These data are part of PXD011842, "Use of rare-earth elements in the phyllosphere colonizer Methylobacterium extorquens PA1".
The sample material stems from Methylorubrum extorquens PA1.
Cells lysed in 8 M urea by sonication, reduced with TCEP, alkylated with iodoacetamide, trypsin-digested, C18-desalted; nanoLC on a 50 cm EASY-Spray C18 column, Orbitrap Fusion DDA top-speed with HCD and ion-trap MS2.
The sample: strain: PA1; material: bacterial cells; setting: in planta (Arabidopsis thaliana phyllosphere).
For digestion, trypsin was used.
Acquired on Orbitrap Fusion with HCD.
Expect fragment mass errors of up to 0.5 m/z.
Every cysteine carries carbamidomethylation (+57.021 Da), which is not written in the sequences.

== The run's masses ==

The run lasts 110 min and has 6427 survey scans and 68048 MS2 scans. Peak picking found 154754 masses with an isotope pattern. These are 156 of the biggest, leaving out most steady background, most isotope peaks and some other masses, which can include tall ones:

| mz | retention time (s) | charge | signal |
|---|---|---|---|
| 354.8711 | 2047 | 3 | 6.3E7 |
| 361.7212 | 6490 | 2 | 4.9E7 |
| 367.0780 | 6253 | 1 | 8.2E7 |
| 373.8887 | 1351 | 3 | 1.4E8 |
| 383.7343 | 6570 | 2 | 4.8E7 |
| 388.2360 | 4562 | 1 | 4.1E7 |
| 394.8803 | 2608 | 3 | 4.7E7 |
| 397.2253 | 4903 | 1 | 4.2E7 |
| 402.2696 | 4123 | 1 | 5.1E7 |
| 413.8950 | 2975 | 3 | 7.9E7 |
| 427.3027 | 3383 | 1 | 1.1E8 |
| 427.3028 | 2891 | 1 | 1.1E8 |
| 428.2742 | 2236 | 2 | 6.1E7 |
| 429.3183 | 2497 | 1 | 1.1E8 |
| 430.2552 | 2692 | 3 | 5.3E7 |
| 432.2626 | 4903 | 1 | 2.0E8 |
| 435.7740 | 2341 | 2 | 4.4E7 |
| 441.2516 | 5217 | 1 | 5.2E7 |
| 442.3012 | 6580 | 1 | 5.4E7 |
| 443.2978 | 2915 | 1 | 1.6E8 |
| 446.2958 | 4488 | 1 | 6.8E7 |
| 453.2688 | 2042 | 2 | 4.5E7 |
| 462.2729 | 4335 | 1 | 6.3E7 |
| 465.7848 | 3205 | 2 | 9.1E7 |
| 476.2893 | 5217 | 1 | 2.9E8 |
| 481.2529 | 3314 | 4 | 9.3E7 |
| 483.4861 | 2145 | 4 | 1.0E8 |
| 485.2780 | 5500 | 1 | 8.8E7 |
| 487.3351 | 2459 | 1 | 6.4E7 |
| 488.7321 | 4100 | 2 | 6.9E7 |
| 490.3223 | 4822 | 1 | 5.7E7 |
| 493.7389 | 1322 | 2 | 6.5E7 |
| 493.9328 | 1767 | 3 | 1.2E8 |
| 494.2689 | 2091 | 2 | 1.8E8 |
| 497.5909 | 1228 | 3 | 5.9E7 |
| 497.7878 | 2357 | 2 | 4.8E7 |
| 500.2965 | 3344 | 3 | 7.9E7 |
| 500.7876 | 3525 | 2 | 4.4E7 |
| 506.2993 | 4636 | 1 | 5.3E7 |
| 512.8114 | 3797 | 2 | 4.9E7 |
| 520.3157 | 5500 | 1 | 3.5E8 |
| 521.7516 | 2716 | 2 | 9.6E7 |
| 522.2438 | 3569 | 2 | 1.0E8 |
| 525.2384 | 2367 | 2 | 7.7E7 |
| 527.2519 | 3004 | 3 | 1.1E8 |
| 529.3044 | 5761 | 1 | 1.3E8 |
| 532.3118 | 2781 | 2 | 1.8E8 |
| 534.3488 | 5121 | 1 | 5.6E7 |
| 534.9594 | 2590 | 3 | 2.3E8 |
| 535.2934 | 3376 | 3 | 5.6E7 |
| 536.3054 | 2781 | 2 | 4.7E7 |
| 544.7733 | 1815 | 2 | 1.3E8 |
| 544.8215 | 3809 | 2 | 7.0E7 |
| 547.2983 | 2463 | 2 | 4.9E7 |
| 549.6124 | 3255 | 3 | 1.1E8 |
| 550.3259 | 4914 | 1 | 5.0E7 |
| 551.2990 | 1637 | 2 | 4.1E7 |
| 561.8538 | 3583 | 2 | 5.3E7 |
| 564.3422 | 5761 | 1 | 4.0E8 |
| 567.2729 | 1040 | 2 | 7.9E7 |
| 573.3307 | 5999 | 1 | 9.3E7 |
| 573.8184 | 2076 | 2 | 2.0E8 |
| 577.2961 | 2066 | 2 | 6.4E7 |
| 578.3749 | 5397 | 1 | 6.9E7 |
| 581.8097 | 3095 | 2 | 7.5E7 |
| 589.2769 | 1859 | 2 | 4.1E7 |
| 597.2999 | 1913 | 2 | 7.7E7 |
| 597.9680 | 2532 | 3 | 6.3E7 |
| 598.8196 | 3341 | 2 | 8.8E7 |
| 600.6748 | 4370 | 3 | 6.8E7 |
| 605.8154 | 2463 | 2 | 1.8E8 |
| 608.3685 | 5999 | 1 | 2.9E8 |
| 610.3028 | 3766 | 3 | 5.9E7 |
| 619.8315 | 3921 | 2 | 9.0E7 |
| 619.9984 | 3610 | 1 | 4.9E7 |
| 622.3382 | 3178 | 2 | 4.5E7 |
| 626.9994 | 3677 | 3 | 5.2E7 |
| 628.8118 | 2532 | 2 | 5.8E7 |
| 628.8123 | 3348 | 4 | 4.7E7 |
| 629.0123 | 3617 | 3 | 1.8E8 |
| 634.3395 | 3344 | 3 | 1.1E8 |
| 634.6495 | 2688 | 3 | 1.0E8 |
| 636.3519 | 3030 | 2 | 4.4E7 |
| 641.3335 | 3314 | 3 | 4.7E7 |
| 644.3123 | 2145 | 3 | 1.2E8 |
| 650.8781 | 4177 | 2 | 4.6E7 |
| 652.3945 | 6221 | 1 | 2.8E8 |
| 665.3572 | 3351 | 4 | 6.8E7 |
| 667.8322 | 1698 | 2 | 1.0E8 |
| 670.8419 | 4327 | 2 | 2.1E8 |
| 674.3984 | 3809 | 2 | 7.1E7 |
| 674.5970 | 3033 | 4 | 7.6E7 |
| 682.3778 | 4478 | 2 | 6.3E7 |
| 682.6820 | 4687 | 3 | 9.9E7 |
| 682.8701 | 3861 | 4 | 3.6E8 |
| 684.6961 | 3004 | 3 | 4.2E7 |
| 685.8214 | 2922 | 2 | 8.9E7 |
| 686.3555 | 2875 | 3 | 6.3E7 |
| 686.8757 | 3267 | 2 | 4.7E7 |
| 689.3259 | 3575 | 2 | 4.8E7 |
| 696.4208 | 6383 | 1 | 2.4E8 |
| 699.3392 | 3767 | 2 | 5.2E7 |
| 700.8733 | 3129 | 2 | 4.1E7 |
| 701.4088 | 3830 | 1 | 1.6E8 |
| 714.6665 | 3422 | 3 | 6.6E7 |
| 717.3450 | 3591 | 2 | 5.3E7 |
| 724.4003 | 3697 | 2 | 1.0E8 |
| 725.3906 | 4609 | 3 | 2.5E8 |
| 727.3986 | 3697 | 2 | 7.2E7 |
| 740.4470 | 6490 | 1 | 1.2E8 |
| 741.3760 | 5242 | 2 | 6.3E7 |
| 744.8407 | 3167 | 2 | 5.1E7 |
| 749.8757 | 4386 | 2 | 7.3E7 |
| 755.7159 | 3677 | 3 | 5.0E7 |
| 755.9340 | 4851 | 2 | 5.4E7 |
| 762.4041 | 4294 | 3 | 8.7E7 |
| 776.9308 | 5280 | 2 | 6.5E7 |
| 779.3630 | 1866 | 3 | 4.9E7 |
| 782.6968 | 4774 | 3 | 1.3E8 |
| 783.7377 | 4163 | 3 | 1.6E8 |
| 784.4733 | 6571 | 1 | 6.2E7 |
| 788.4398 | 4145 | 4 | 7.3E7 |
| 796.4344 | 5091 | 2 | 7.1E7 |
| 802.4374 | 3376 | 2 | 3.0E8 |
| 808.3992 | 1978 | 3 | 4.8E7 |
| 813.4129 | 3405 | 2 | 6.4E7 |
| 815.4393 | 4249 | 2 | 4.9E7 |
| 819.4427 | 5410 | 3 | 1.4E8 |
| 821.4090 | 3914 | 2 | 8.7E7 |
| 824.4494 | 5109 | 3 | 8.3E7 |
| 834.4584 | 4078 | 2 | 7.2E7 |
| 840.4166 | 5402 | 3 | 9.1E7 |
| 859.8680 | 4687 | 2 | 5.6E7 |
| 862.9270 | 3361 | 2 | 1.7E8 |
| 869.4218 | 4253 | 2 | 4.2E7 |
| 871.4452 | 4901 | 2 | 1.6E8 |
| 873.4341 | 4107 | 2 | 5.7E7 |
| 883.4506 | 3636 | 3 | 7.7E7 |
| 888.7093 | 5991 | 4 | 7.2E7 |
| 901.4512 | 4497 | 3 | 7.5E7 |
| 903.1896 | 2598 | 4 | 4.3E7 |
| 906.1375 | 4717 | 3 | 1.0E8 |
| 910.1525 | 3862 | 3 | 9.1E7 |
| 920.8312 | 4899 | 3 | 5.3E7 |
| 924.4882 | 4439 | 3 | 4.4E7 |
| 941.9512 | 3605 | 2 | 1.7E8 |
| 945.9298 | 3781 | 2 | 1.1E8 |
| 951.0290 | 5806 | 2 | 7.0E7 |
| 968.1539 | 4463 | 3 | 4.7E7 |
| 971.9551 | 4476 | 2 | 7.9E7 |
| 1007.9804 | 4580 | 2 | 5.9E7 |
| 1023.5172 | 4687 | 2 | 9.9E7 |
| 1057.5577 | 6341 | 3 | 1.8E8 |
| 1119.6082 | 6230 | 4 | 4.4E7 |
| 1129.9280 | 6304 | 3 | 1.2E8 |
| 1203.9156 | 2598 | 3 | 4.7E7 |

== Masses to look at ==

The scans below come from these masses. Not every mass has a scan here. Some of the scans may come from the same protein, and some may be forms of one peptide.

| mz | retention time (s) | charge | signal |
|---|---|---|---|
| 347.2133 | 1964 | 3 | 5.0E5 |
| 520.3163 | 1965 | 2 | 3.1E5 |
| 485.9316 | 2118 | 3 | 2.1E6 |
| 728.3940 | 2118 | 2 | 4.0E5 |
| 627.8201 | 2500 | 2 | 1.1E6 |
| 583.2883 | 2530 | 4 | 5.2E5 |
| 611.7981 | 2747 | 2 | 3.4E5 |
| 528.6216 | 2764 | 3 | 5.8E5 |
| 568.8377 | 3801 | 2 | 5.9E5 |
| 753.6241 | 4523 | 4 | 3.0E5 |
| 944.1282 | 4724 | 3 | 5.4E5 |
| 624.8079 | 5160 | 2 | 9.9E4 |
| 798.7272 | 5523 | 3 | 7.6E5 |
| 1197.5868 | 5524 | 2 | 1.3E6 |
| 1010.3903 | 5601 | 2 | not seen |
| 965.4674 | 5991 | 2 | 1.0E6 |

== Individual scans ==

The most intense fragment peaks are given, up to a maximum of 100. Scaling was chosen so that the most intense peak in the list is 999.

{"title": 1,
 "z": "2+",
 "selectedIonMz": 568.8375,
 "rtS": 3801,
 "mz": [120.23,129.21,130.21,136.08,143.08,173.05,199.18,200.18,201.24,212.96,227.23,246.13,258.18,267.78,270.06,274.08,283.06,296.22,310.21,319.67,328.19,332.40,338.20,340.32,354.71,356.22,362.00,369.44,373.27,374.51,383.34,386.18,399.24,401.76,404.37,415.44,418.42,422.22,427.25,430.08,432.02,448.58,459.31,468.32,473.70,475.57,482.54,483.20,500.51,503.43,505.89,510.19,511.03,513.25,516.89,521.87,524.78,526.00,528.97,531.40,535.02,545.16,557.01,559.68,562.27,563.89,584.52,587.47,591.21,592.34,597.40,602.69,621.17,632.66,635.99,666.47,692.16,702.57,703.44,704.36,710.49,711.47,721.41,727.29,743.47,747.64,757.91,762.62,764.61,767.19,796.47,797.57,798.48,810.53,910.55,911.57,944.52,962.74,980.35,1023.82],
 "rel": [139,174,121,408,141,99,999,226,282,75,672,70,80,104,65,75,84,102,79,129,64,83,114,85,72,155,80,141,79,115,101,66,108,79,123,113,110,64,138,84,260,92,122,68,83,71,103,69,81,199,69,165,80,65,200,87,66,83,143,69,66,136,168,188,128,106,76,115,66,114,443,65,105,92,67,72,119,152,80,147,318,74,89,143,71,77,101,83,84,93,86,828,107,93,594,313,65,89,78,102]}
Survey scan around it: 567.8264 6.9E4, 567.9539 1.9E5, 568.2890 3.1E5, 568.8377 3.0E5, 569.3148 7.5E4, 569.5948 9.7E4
Candidates:
- ILLSLSATYR [99%]
Peak assignments: 136.08 = immonium Y | 199.18 = a_2 | 227.23 = b_2 | 338.20 = y_2 | 340.32 = b_3 | 399.24 = y_7²⁺ or a_4 | 422.22 = y_3-NH3 | 427.25 = b_4 | 510.19 = y_4 | 597.40 = y_5 | 710.49 = y_6 | 711.47 = y_6 M+1 | 797.57 = y_7 | 798.48 = y_7 M+1 | 910.55 = y_8 | 911.57 = y_8 M+1 | 944.52 = b_9-H2O | 962.74 = b_9

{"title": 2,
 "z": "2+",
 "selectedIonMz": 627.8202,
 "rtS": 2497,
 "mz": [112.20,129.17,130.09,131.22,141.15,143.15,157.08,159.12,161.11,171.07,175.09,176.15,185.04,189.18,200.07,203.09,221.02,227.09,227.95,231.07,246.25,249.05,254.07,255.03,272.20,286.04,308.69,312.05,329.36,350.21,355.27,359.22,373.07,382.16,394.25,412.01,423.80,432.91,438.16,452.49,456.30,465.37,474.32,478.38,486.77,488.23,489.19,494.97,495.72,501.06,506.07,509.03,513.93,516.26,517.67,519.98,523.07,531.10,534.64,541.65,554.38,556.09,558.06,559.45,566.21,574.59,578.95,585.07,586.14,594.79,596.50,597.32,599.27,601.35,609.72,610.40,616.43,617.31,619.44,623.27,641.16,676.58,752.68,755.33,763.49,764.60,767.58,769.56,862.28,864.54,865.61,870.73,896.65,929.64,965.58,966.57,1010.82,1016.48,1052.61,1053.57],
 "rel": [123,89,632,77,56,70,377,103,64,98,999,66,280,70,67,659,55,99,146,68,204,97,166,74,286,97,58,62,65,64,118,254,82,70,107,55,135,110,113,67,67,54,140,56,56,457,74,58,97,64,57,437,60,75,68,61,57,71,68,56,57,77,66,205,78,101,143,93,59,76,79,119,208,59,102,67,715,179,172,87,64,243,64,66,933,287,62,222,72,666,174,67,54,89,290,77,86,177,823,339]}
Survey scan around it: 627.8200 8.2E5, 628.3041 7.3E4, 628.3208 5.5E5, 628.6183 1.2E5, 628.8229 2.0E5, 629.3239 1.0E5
Candidates:
- TTSTTFQELAR [99%]
Peak assignments: 157.08 = y_1-H2O | 175.09 = a_2 or y_1 | 203.09 = b_2 | 246.25 = y_2 | 272.20 = b_3-H2O | 359.22 = y_3 | 432.91 = y_7²⁺ | 474.32 = b_5-H2O | 488.23 = y_4 | 489.19 = y_4 M+1 | 616.43 = y_5 | 617.31 = y_5 M+1 | 763.49 = y_6 | 764.60 = y_6 M+1 | 864.54 = y_7 | 865.61 = y_7 M+1 | 965.58 = y_8 | 966.57 = y_8 M+1 | 1052.61 = y_9 | 1053.57 = y_9 M+1

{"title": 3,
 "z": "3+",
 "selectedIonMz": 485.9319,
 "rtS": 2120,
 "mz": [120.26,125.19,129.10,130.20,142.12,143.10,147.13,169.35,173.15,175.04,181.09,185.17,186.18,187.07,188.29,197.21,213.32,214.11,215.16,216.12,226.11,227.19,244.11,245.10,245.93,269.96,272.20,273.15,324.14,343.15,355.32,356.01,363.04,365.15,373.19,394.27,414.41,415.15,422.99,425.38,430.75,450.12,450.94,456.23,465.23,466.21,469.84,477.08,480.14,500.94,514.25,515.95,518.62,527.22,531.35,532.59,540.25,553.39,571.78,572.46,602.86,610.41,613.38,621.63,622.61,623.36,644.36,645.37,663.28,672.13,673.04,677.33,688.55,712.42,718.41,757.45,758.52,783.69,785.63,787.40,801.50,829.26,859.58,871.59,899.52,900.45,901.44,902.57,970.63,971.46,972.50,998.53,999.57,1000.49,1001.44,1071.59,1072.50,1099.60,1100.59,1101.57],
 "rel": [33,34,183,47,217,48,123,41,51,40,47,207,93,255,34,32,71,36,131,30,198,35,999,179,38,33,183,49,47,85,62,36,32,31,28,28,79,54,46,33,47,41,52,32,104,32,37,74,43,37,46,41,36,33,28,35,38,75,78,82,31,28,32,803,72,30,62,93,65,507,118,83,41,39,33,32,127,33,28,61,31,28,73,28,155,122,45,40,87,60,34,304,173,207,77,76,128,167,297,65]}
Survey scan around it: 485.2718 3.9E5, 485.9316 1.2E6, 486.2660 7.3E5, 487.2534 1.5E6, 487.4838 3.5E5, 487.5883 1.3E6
Candidates:
- ITVDRDEAAAAVPK [99%]
Peak assignments: 129.10 = y_1-H2O | 147.13 = y_1 | 187.07 = a_2 | 215.16 = b_2 | 226.11 = y_2-H2O | 244.11 = y_2 | 343.15 = y_3 | 414.41 = y_4 | 621.63 = y_12²⁺ | 672.13 = y_13²⁺ | 871.59 = y_9

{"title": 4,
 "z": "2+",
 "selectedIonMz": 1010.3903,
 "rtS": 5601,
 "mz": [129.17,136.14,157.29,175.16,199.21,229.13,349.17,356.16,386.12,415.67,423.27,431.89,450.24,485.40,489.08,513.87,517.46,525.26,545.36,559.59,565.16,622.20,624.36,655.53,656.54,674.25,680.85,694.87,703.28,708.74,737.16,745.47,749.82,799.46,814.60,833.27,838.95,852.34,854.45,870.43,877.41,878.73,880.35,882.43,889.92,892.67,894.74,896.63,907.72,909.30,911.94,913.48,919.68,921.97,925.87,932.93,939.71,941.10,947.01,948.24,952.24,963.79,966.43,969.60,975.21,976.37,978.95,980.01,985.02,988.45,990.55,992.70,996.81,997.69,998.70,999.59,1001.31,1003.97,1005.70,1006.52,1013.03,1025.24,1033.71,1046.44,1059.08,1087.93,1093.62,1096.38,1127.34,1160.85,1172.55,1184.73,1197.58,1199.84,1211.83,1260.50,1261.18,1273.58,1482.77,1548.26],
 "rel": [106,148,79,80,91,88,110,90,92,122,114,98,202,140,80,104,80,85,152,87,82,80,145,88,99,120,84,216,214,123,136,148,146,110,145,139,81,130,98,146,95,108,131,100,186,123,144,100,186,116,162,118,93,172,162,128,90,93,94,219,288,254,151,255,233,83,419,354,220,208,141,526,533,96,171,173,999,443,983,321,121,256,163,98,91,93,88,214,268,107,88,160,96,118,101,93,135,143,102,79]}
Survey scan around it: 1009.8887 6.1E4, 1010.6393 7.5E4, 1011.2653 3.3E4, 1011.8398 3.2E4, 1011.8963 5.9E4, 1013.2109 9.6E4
Candidates: not identified

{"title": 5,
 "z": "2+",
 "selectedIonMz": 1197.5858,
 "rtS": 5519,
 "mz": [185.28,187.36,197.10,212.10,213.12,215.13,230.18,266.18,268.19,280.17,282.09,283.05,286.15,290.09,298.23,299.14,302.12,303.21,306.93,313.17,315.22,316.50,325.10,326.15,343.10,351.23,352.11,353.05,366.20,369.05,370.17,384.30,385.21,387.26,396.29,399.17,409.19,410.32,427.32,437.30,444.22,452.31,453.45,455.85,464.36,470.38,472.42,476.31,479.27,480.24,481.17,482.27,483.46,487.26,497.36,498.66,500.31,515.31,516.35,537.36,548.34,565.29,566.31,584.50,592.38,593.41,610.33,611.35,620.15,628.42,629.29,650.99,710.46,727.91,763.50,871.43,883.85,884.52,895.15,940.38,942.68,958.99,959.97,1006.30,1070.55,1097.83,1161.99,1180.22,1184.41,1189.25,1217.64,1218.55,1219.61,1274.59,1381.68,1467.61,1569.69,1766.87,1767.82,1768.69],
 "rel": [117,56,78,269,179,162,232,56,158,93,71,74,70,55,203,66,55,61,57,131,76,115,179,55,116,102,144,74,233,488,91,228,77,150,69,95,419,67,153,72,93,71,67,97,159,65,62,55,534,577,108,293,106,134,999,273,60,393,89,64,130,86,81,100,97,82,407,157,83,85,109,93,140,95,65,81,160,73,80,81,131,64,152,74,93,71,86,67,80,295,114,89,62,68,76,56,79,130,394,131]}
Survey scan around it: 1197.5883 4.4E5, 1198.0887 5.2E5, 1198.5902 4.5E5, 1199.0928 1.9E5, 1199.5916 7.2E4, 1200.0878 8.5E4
Candidates:
- QTITALPTTSYFSSADSFGMIR [99%]
Peak assignments: 212.10 = b_2-H2O | 230.18 = b_2 | 315.22 = a_3 | 325.10 = b_3-H2O | 343.10 = b_3 | 427.32 = b_4-NH3 | 444.22 = b_4 | 476.31 = y_4 | 487.26 = a_5 | 497.36 = b_5-H2O | 515.31 = b_5 | 516.35 = b_5 M+1 | 610.33 = b_6-H2O | 628.42 = b_6 | 710.46 = y_6 | 883.85 = y_16²⁺ | 940.38 = y_17²⁺ | 1070.55 = y_10 | 1217.64 = y_11 | 1218.55 = y_11 M+1 | 1467.61 = y_13 | 1569.69 = b_15 | 1766.87 = y_16

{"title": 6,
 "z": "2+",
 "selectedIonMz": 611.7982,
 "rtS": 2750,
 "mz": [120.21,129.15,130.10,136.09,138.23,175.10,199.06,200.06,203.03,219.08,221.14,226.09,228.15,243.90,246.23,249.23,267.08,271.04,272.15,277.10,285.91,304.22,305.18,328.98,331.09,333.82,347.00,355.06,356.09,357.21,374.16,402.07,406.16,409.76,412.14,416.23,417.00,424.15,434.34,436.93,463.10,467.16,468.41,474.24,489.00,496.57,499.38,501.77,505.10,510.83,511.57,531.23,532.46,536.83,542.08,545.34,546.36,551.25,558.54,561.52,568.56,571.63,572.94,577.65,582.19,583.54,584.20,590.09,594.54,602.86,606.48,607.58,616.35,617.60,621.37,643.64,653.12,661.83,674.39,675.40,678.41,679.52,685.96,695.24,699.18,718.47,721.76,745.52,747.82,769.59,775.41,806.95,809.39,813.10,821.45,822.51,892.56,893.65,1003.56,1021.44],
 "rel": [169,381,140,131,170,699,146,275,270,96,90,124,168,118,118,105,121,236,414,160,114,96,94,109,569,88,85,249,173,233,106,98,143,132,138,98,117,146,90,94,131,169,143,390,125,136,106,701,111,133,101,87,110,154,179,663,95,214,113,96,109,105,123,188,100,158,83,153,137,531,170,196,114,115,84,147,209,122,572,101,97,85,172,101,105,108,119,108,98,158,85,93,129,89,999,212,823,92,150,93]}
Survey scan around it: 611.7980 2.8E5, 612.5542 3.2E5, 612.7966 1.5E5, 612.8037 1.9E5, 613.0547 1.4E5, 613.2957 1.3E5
Candidates:
- MAQAFEAGLER [99%]
Peak assignments: 120.21 = immonium F | 175.10 = y_1 or a_2 | 203.03 = b_2 | 304.22 = y_2 | 331.09 = b_3 | 374.16 = a_4 | 474.24 = y_4 | 531.23 = b_5-H2O | 545.34 = y_5 | 546.36 = y_5 M+1 | 602.86 = precursor-H2O²⁺ | 674.39 = y_6 | 675.40 = y_6 M+1 | 821.45 = y_7 | 822.51 = y_7 M+1 | 892.56 = y_8 | 893.65 = y_8 M+1

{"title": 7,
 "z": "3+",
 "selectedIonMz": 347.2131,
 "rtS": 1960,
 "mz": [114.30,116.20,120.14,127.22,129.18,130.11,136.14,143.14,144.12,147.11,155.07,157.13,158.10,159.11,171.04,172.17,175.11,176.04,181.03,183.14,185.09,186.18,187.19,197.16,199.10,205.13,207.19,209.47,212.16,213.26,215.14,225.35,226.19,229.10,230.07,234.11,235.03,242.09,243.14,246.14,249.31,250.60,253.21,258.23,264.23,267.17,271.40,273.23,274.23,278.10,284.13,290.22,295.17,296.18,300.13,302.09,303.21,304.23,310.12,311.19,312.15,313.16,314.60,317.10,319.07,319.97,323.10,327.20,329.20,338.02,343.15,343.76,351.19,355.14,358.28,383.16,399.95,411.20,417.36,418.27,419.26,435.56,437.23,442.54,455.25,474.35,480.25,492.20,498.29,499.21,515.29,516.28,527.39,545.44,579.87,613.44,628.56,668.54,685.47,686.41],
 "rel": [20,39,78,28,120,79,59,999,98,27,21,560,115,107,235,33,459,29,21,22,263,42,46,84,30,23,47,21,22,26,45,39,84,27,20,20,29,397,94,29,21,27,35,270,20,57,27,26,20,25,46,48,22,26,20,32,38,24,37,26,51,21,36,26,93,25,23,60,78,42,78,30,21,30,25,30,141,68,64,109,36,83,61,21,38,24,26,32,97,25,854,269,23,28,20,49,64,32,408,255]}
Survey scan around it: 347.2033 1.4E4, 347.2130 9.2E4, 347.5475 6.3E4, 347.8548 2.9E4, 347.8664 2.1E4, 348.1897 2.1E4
Candidates:
- AVALGLPKDR [99%]
Peak assignments: 143.14 = a_2 | 157.13 = y_1-H2O | 171.04 = b_2 | 175.11 = y_1 | 242.09 = b_3 | 258.23 = y_4²⁺ | 290.22 = y_2 | 355.14 = b_4 | 399.95 = y_7²⁺ | 418.27 = y_3 | 419.26 = y_3 M+1 | 435.56 = y_8²⁺ | 498.29 = y_4-NH3 | 499.21 = y_4-NH3 M+1 | 515.29 = y_4 | 516.28 = y_4 M+1 | 685.47 = y_6

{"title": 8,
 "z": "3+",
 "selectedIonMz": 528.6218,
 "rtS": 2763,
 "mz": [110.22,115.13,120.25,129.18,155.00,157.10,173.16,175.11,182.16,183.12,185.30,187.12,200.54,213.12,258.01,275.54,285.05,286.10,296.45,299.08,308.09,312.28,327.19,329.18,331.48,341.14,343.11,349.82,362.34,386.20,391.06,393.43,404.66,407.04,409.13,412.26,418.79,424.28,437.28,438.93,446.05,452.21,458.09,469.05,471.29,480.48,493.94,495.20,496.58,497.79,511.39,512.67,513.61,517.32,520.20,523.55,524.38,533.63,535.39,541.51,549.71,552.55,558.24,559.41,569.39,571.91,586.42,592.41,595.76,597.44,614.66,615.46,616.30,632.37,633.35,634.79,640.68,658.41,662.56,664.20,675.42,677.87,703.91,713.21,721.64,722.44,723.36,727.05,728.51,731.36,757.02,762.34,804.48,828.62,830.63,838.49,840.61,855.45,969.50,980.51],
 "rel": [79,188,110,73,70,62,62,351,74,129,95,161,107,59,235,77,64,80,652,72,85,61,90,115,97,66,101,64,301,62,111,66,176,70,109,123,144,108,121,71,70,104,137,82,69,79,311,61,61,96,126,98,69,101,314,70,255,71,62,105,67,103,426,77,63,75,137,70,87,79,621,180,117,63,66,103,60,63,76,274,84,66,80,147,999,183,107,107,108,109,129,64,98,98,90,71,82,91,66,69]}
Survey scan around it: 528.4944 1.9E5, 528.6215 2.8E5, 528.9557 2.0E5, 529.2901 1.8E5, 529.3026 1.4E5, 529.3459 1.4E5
Candidates:
- AADVLQLQGERIDR [99%]
Peak assignments: 115.13 = a_2 | 157.10 = y_1-H2O | 175.11 = y_1 | 258.01 = b_3 | 386.20 = y_3-NH3 | 437.28 = y_7²⁺ | 452.21 = b_5-H2O | 493.94 = y_8²⁺ | 558.24 = y_9²⁺ | 614.66 = y_10²⁺ | 664.20 = y_11²⁺ | 721.64 = y_12²⁺ | 757.02 = y_13²⁺

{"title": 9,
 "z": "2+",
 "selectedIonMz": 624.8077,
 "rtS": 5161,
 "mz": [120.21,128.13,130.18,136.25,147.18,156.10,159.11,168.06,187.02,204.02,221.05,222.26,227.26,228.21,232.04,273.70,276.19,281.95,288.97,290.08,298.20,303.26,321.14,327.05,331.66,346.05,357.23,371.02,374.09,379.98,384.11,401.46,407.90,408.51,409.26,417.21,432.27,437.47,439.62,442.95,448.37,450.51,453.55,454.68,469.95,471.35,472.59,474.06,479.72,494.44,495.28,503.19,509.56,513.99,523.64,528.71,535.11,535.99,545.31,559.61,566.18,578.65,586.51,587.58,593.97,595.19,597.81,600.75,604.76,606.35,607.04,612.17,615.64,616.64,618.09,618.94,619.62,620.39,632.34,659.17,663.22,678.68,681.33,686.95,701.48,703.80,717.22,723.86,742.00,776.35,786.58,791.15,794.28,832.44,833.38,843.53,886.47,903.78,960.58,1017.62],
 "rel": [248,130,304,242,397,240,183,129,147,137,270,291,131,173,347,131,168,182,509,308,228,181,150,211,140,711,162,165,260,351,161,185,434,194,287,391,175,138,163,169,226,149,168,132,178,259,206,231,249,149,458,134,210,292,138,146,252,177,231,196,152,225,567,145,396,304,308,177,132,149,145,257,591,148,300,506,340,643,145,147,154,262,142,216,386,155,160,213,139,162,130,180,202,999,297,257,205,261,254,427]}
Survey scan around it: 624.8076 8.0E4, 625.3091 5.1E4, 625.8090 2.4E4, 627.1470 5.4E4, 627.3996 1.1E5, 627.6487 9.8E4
Candidates:
- (+43.01)-GMGGAMDLVAGVK [90%]
Peak assignments: 147.18 = y_1 | 204.02 = a_2 | 228.21 = y_2-H2O | 232.04 = b_2 | 288.97 = b_3 | 303.26 = y_3 | 346.05 = b_4 | 374.09 = y_4 | 417.21 = b_5 | 509.56 = y_11²⁺ | 586.51 = y_6 | 587.58 = y_6 M+1 | 615.64 = precursor-H2O²⁺ | 663.22 = b_7 | 701.48 = y_7 | 776.35 = b_8 | 832.44 = y_8 | 833.38 = y_8 M+1 | 960.58 = y_10 | 1017.62 = y_11

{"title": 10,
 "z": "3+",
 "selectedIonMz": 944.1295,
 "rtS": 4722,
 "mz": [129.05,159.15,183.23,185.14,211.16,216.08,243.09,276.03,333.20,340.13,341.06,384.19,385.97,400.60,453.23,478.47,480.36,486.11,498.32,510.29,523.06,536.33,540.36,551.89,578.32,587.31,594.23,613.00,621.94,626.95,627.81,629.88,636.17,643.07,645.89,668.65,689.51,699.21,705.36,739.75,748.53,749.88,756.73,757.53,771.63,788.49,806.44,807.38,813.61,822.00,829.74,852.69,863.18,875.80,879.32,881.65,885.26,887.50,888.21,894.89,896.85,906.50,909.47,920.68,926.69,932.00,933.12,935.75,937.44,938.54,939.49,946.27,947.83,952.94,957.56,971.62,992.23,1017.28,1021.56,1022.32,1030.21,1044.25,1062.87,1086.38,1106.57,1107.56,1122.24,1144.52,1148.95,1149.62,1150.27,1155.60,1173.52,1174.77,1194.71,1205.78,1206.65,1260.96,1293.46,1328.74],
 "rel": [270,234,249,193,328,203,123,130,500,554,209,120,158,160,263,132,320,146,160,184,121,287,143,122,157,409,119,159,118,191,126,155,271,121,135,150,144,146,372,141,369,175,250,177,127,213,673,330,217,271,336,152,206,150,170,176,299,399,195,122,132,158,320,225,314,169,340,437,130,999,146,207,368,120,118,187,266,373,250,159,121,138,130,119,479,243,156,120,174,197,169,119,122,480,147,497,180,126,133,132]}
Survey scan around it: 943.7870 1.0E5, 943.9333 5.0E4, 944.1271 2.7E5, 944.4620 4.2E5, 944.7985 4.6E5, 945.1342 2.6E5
Candidates:
- TLHDTGYVTNAPLEIVNWTNEEGTR [99%]
Peak assignments: 159.15 = immonium W | 333.20 = y_3 | 540.36 = a_5 | 551.89 = b_10²⁺ | 587.31 = b_11²⁺ | 636.17 = b_12²⁺ | 705.36 = y_6 | 788.49 = b_7 or y_7-H2O | 806.44 = y_7 | 807.38 = y_7 M+1 | 813.61 = b_15²⁺ | 829.74 = y_14²⁺ | 863.18 = b_16²⁺ | 887.50 = b_8 | 938.54 = precursor-H2O³⁺ | 1106.57 = y_9 | 1107.56 = y_9 M+1 | 1155.60 = b_11-H2O | 1205.78 = y_10 | 1206.65 = y_10 M+1 | 1328.74 = b_24²⁺

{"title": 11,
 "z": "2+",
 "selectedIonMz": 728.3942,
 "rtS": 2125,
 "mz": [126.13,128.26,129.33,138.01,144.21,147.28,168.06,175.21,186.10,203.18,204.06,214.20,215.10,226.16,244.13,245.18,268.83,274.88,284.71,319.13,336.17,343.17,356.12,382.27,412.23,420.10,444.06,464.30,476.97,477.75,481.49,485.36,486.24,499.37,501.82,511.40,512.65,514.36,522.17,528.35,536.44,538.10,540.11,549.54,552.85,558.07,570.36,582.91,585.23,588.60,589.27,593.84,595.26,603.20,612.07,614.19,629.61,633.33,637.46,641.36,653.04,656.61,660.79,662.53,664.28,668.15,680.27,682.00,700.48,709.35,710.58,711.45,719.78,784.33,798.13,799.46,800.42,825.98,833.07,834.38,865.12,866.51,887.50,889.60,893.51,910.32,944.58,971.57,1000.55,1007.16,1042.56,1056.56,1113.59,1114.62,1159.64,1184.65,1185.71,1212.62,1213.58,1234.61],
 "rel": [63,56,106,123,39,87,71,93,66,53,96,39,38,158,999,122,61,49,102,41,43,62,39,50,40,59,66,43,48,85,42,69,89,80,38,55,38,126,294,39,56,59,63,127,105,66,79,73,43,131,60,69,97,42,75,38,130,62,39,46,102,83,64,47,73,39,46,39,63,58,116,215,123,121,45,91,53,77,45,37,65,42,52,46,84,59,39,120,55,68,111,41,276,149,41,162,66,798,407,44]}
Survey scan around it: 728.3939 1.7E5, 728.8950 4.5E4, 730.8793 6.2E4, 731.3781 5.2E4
The same neutral mass as scan 3, at another charge and at about the same time. Recurring here: scan 3's y_1, y_2 and y_3.
Candidates:
- ITVDRDEAAAAVPK [99%]
Peak assignments: 147.28 = y_1 | 226.16 = y_2-H2O | 244.13 = y_2 | 343.17 = y_3 | 485.36 = y_5 | 486.24 = b_9²⁺ | 514.36 = y_10²⁺ | 700.48 = b_6 | 971.57 = b_9 | 1042.56 = b_10 | 1113.59 = b_11 | 1114.62 = b_11 M+1 | 1184.65 = a_12 | 1212.62 = b_12 | 1213.58 = b_12 M+1

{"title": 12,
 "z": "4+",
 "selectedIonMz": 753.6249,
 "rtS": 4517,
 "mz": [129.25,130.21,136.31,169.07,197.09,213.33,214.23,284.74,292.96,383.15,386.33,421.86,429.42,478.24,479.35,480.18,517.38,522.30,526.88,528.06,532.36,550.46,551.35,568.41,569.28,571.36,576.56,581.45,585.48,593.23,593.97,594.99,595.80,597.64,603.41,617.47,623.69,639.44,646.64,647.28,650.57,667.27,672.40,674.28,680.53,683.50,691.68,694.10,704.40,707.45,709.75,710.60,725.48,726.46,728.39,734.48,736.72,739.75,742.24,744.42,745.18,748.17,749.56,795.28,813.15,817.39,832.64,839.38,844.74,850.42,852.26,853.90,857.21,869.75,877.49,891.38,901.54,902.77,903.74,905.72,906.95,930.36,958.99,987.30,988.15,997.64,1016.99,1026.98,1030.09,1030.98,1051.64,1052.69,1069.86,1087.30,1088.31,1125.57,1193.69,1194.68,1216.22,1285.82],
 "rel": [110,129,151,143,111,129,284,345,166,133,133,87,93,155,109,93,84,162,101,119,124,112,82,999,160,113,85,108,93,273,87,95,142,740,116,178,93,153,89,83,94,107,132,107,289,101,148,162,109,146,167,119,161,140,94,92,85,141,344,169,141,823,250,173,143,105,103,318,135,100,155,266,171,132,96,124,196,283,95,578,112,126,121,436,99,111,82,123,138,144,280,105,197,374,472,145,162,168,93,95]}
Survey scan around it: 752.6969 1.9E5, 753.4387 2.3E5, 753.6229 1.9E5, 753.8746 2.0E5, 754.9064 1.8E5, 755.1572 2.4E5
Candidates: none found

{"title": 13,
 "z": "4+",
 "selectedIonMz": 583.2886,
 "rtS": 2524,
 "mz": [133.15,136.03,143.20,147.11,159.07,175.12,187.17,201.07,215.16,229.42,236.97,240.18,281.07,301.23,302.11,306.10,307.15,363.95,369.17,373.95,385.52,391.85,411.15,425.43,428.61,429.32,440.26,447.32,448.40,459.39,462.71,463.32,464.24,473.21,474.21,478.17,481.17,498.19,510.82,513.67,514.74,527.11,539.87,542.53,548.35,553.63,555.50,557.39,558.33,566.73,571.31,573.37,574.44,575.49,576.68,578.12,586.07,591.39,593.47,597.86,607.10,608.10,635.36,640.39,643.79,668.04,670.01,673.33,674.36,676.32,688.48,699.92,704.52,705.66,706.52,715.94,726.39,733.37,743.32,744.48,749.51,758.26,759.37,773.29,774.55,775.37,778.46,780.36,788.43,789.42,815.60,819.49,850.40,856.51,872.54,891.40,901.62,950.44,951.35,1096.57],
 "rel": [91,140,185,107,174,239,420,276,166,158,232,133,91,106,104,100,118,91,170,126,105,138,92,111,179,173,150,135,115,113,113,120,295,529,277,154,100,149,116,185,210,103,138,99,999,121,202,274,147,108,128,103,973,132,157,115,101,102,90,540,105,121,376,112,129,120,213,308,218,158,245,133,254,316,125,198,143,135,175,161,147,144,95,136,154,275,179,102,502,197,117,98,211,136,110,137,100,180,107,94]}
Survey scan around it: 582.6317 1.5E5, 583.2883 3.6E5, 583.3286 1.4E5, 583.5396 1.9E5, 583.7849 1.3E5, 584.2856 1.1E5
Candidates:
- VAHAHGPDAVASVGCLDVTPNSR [99%]
Peak assignments: 175.12 = y_1 | 473.21 = y_4 | 548.35 = b_12-H2O²⁺ | 557.39 = b_12²⁺ | 573.37 = b_6 | 574.44 = y_5 | 575.49 = y_5 M+1 | 597.86 = b_13-H2O²⁺ | 635.36 = b_14²⁺ | 673.33 = y_6 | 688.48 = y_13²⁺ | 773.29 = y_15²⁺ | 788.43 = y_7 | 789.42 = y_7 M+1

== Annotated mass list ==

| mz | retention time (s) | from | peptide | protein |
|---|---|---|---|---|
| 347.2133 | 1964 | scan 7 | AVALGLPKDR | ispG |
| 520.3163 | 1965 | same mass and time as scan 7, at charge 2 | AVALGLPKDR | ispG |
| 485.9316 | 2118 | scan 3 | ITVDRDEAAAAVPK | ispG |
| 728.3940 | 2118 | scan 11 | ITVDRDEAAAAVPK | ispG |
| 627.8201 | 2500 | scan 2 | TTSTTFQELAR | ispG |
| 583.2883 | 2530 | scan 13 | VAHAHGPDAVASVGCLDVTPNSR | a variant or close relative of Amidase, hydantoinase/carbamoylase family (B7KRX0) |
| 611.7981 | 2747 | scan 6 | MAQAFEAGLER | Amidase, hydantoinase/carbamoylase family (B7KRX0) |
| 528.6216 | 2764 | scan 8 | AADVLQLQGERIDR | Magnesium transport protein CorA (A0A1S1P6U6) |
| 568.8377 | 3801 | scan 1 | ILLSLSATYR | Magnesium transport protein CorA (A0A1S1P6U6) |
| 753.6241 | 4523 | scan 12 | unknown | - |
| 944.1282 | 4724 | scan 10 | TLHDTGYVTNAPLEIVNWTNEEGTR | Amidase, hydantoinase/carbamoylase family (B7KRX0) |
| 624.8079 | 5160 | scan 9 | (+43.01)-GMGGAMDLVAGVK | Succinyl-CoA--3-ketoacid-CoA transferase (A0A1S1P0B2) |
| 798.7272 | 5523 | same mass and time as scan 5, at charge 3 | QTITALPTTSYFSSADSFGMIR | Succinyl-CoA--3-ketoacid-CoA transferase (A0A1S1P0B2) |
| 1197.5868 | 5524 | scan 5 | QTITALPTTSYFSSADSFGMIR | Succinyl-CoA--3-ketoacid-CoA transferase (A0A1S1P0B2) |
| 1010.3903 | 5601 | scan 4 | unknown | - |
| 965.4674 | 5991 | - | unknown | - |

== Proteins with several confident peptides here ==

- Scans 1 and 8: 2 peptides of Magnesium transport protein CorA (BK022_09005, A0A1S1P6U6, Methylorubrum extorquens). These scans cover residues 154-167 and 213-222 of its 334 residues.
- Scans 2, 3, 7 and 11: 3 peptides of 4-hydroxy-3-methylbut-2-en-1-yl diphosphate synthase (flavodoxin) (ispG, A0A2N9AUL0, Methylorubrum extorquens). These scans cover residues 88-101, 220-229 and 334-344 of its 442 residues.
- Scans 5 and 9: 2 peptides of Succinyl-CoA--3-ketoacid-CoA transferase (BK022_24680, A0A1S1P0B2, Methylorubrum extorquens). These scans cover residues 72-93 and 125-137 of its 219 residues.
- Scans 6, 10 and 13: 3 peptides of Amidase, hydantoinase/carbamoylase family (Mchl_1455, B7KRX0, Methylorubrum extorquens) or of its close relatives.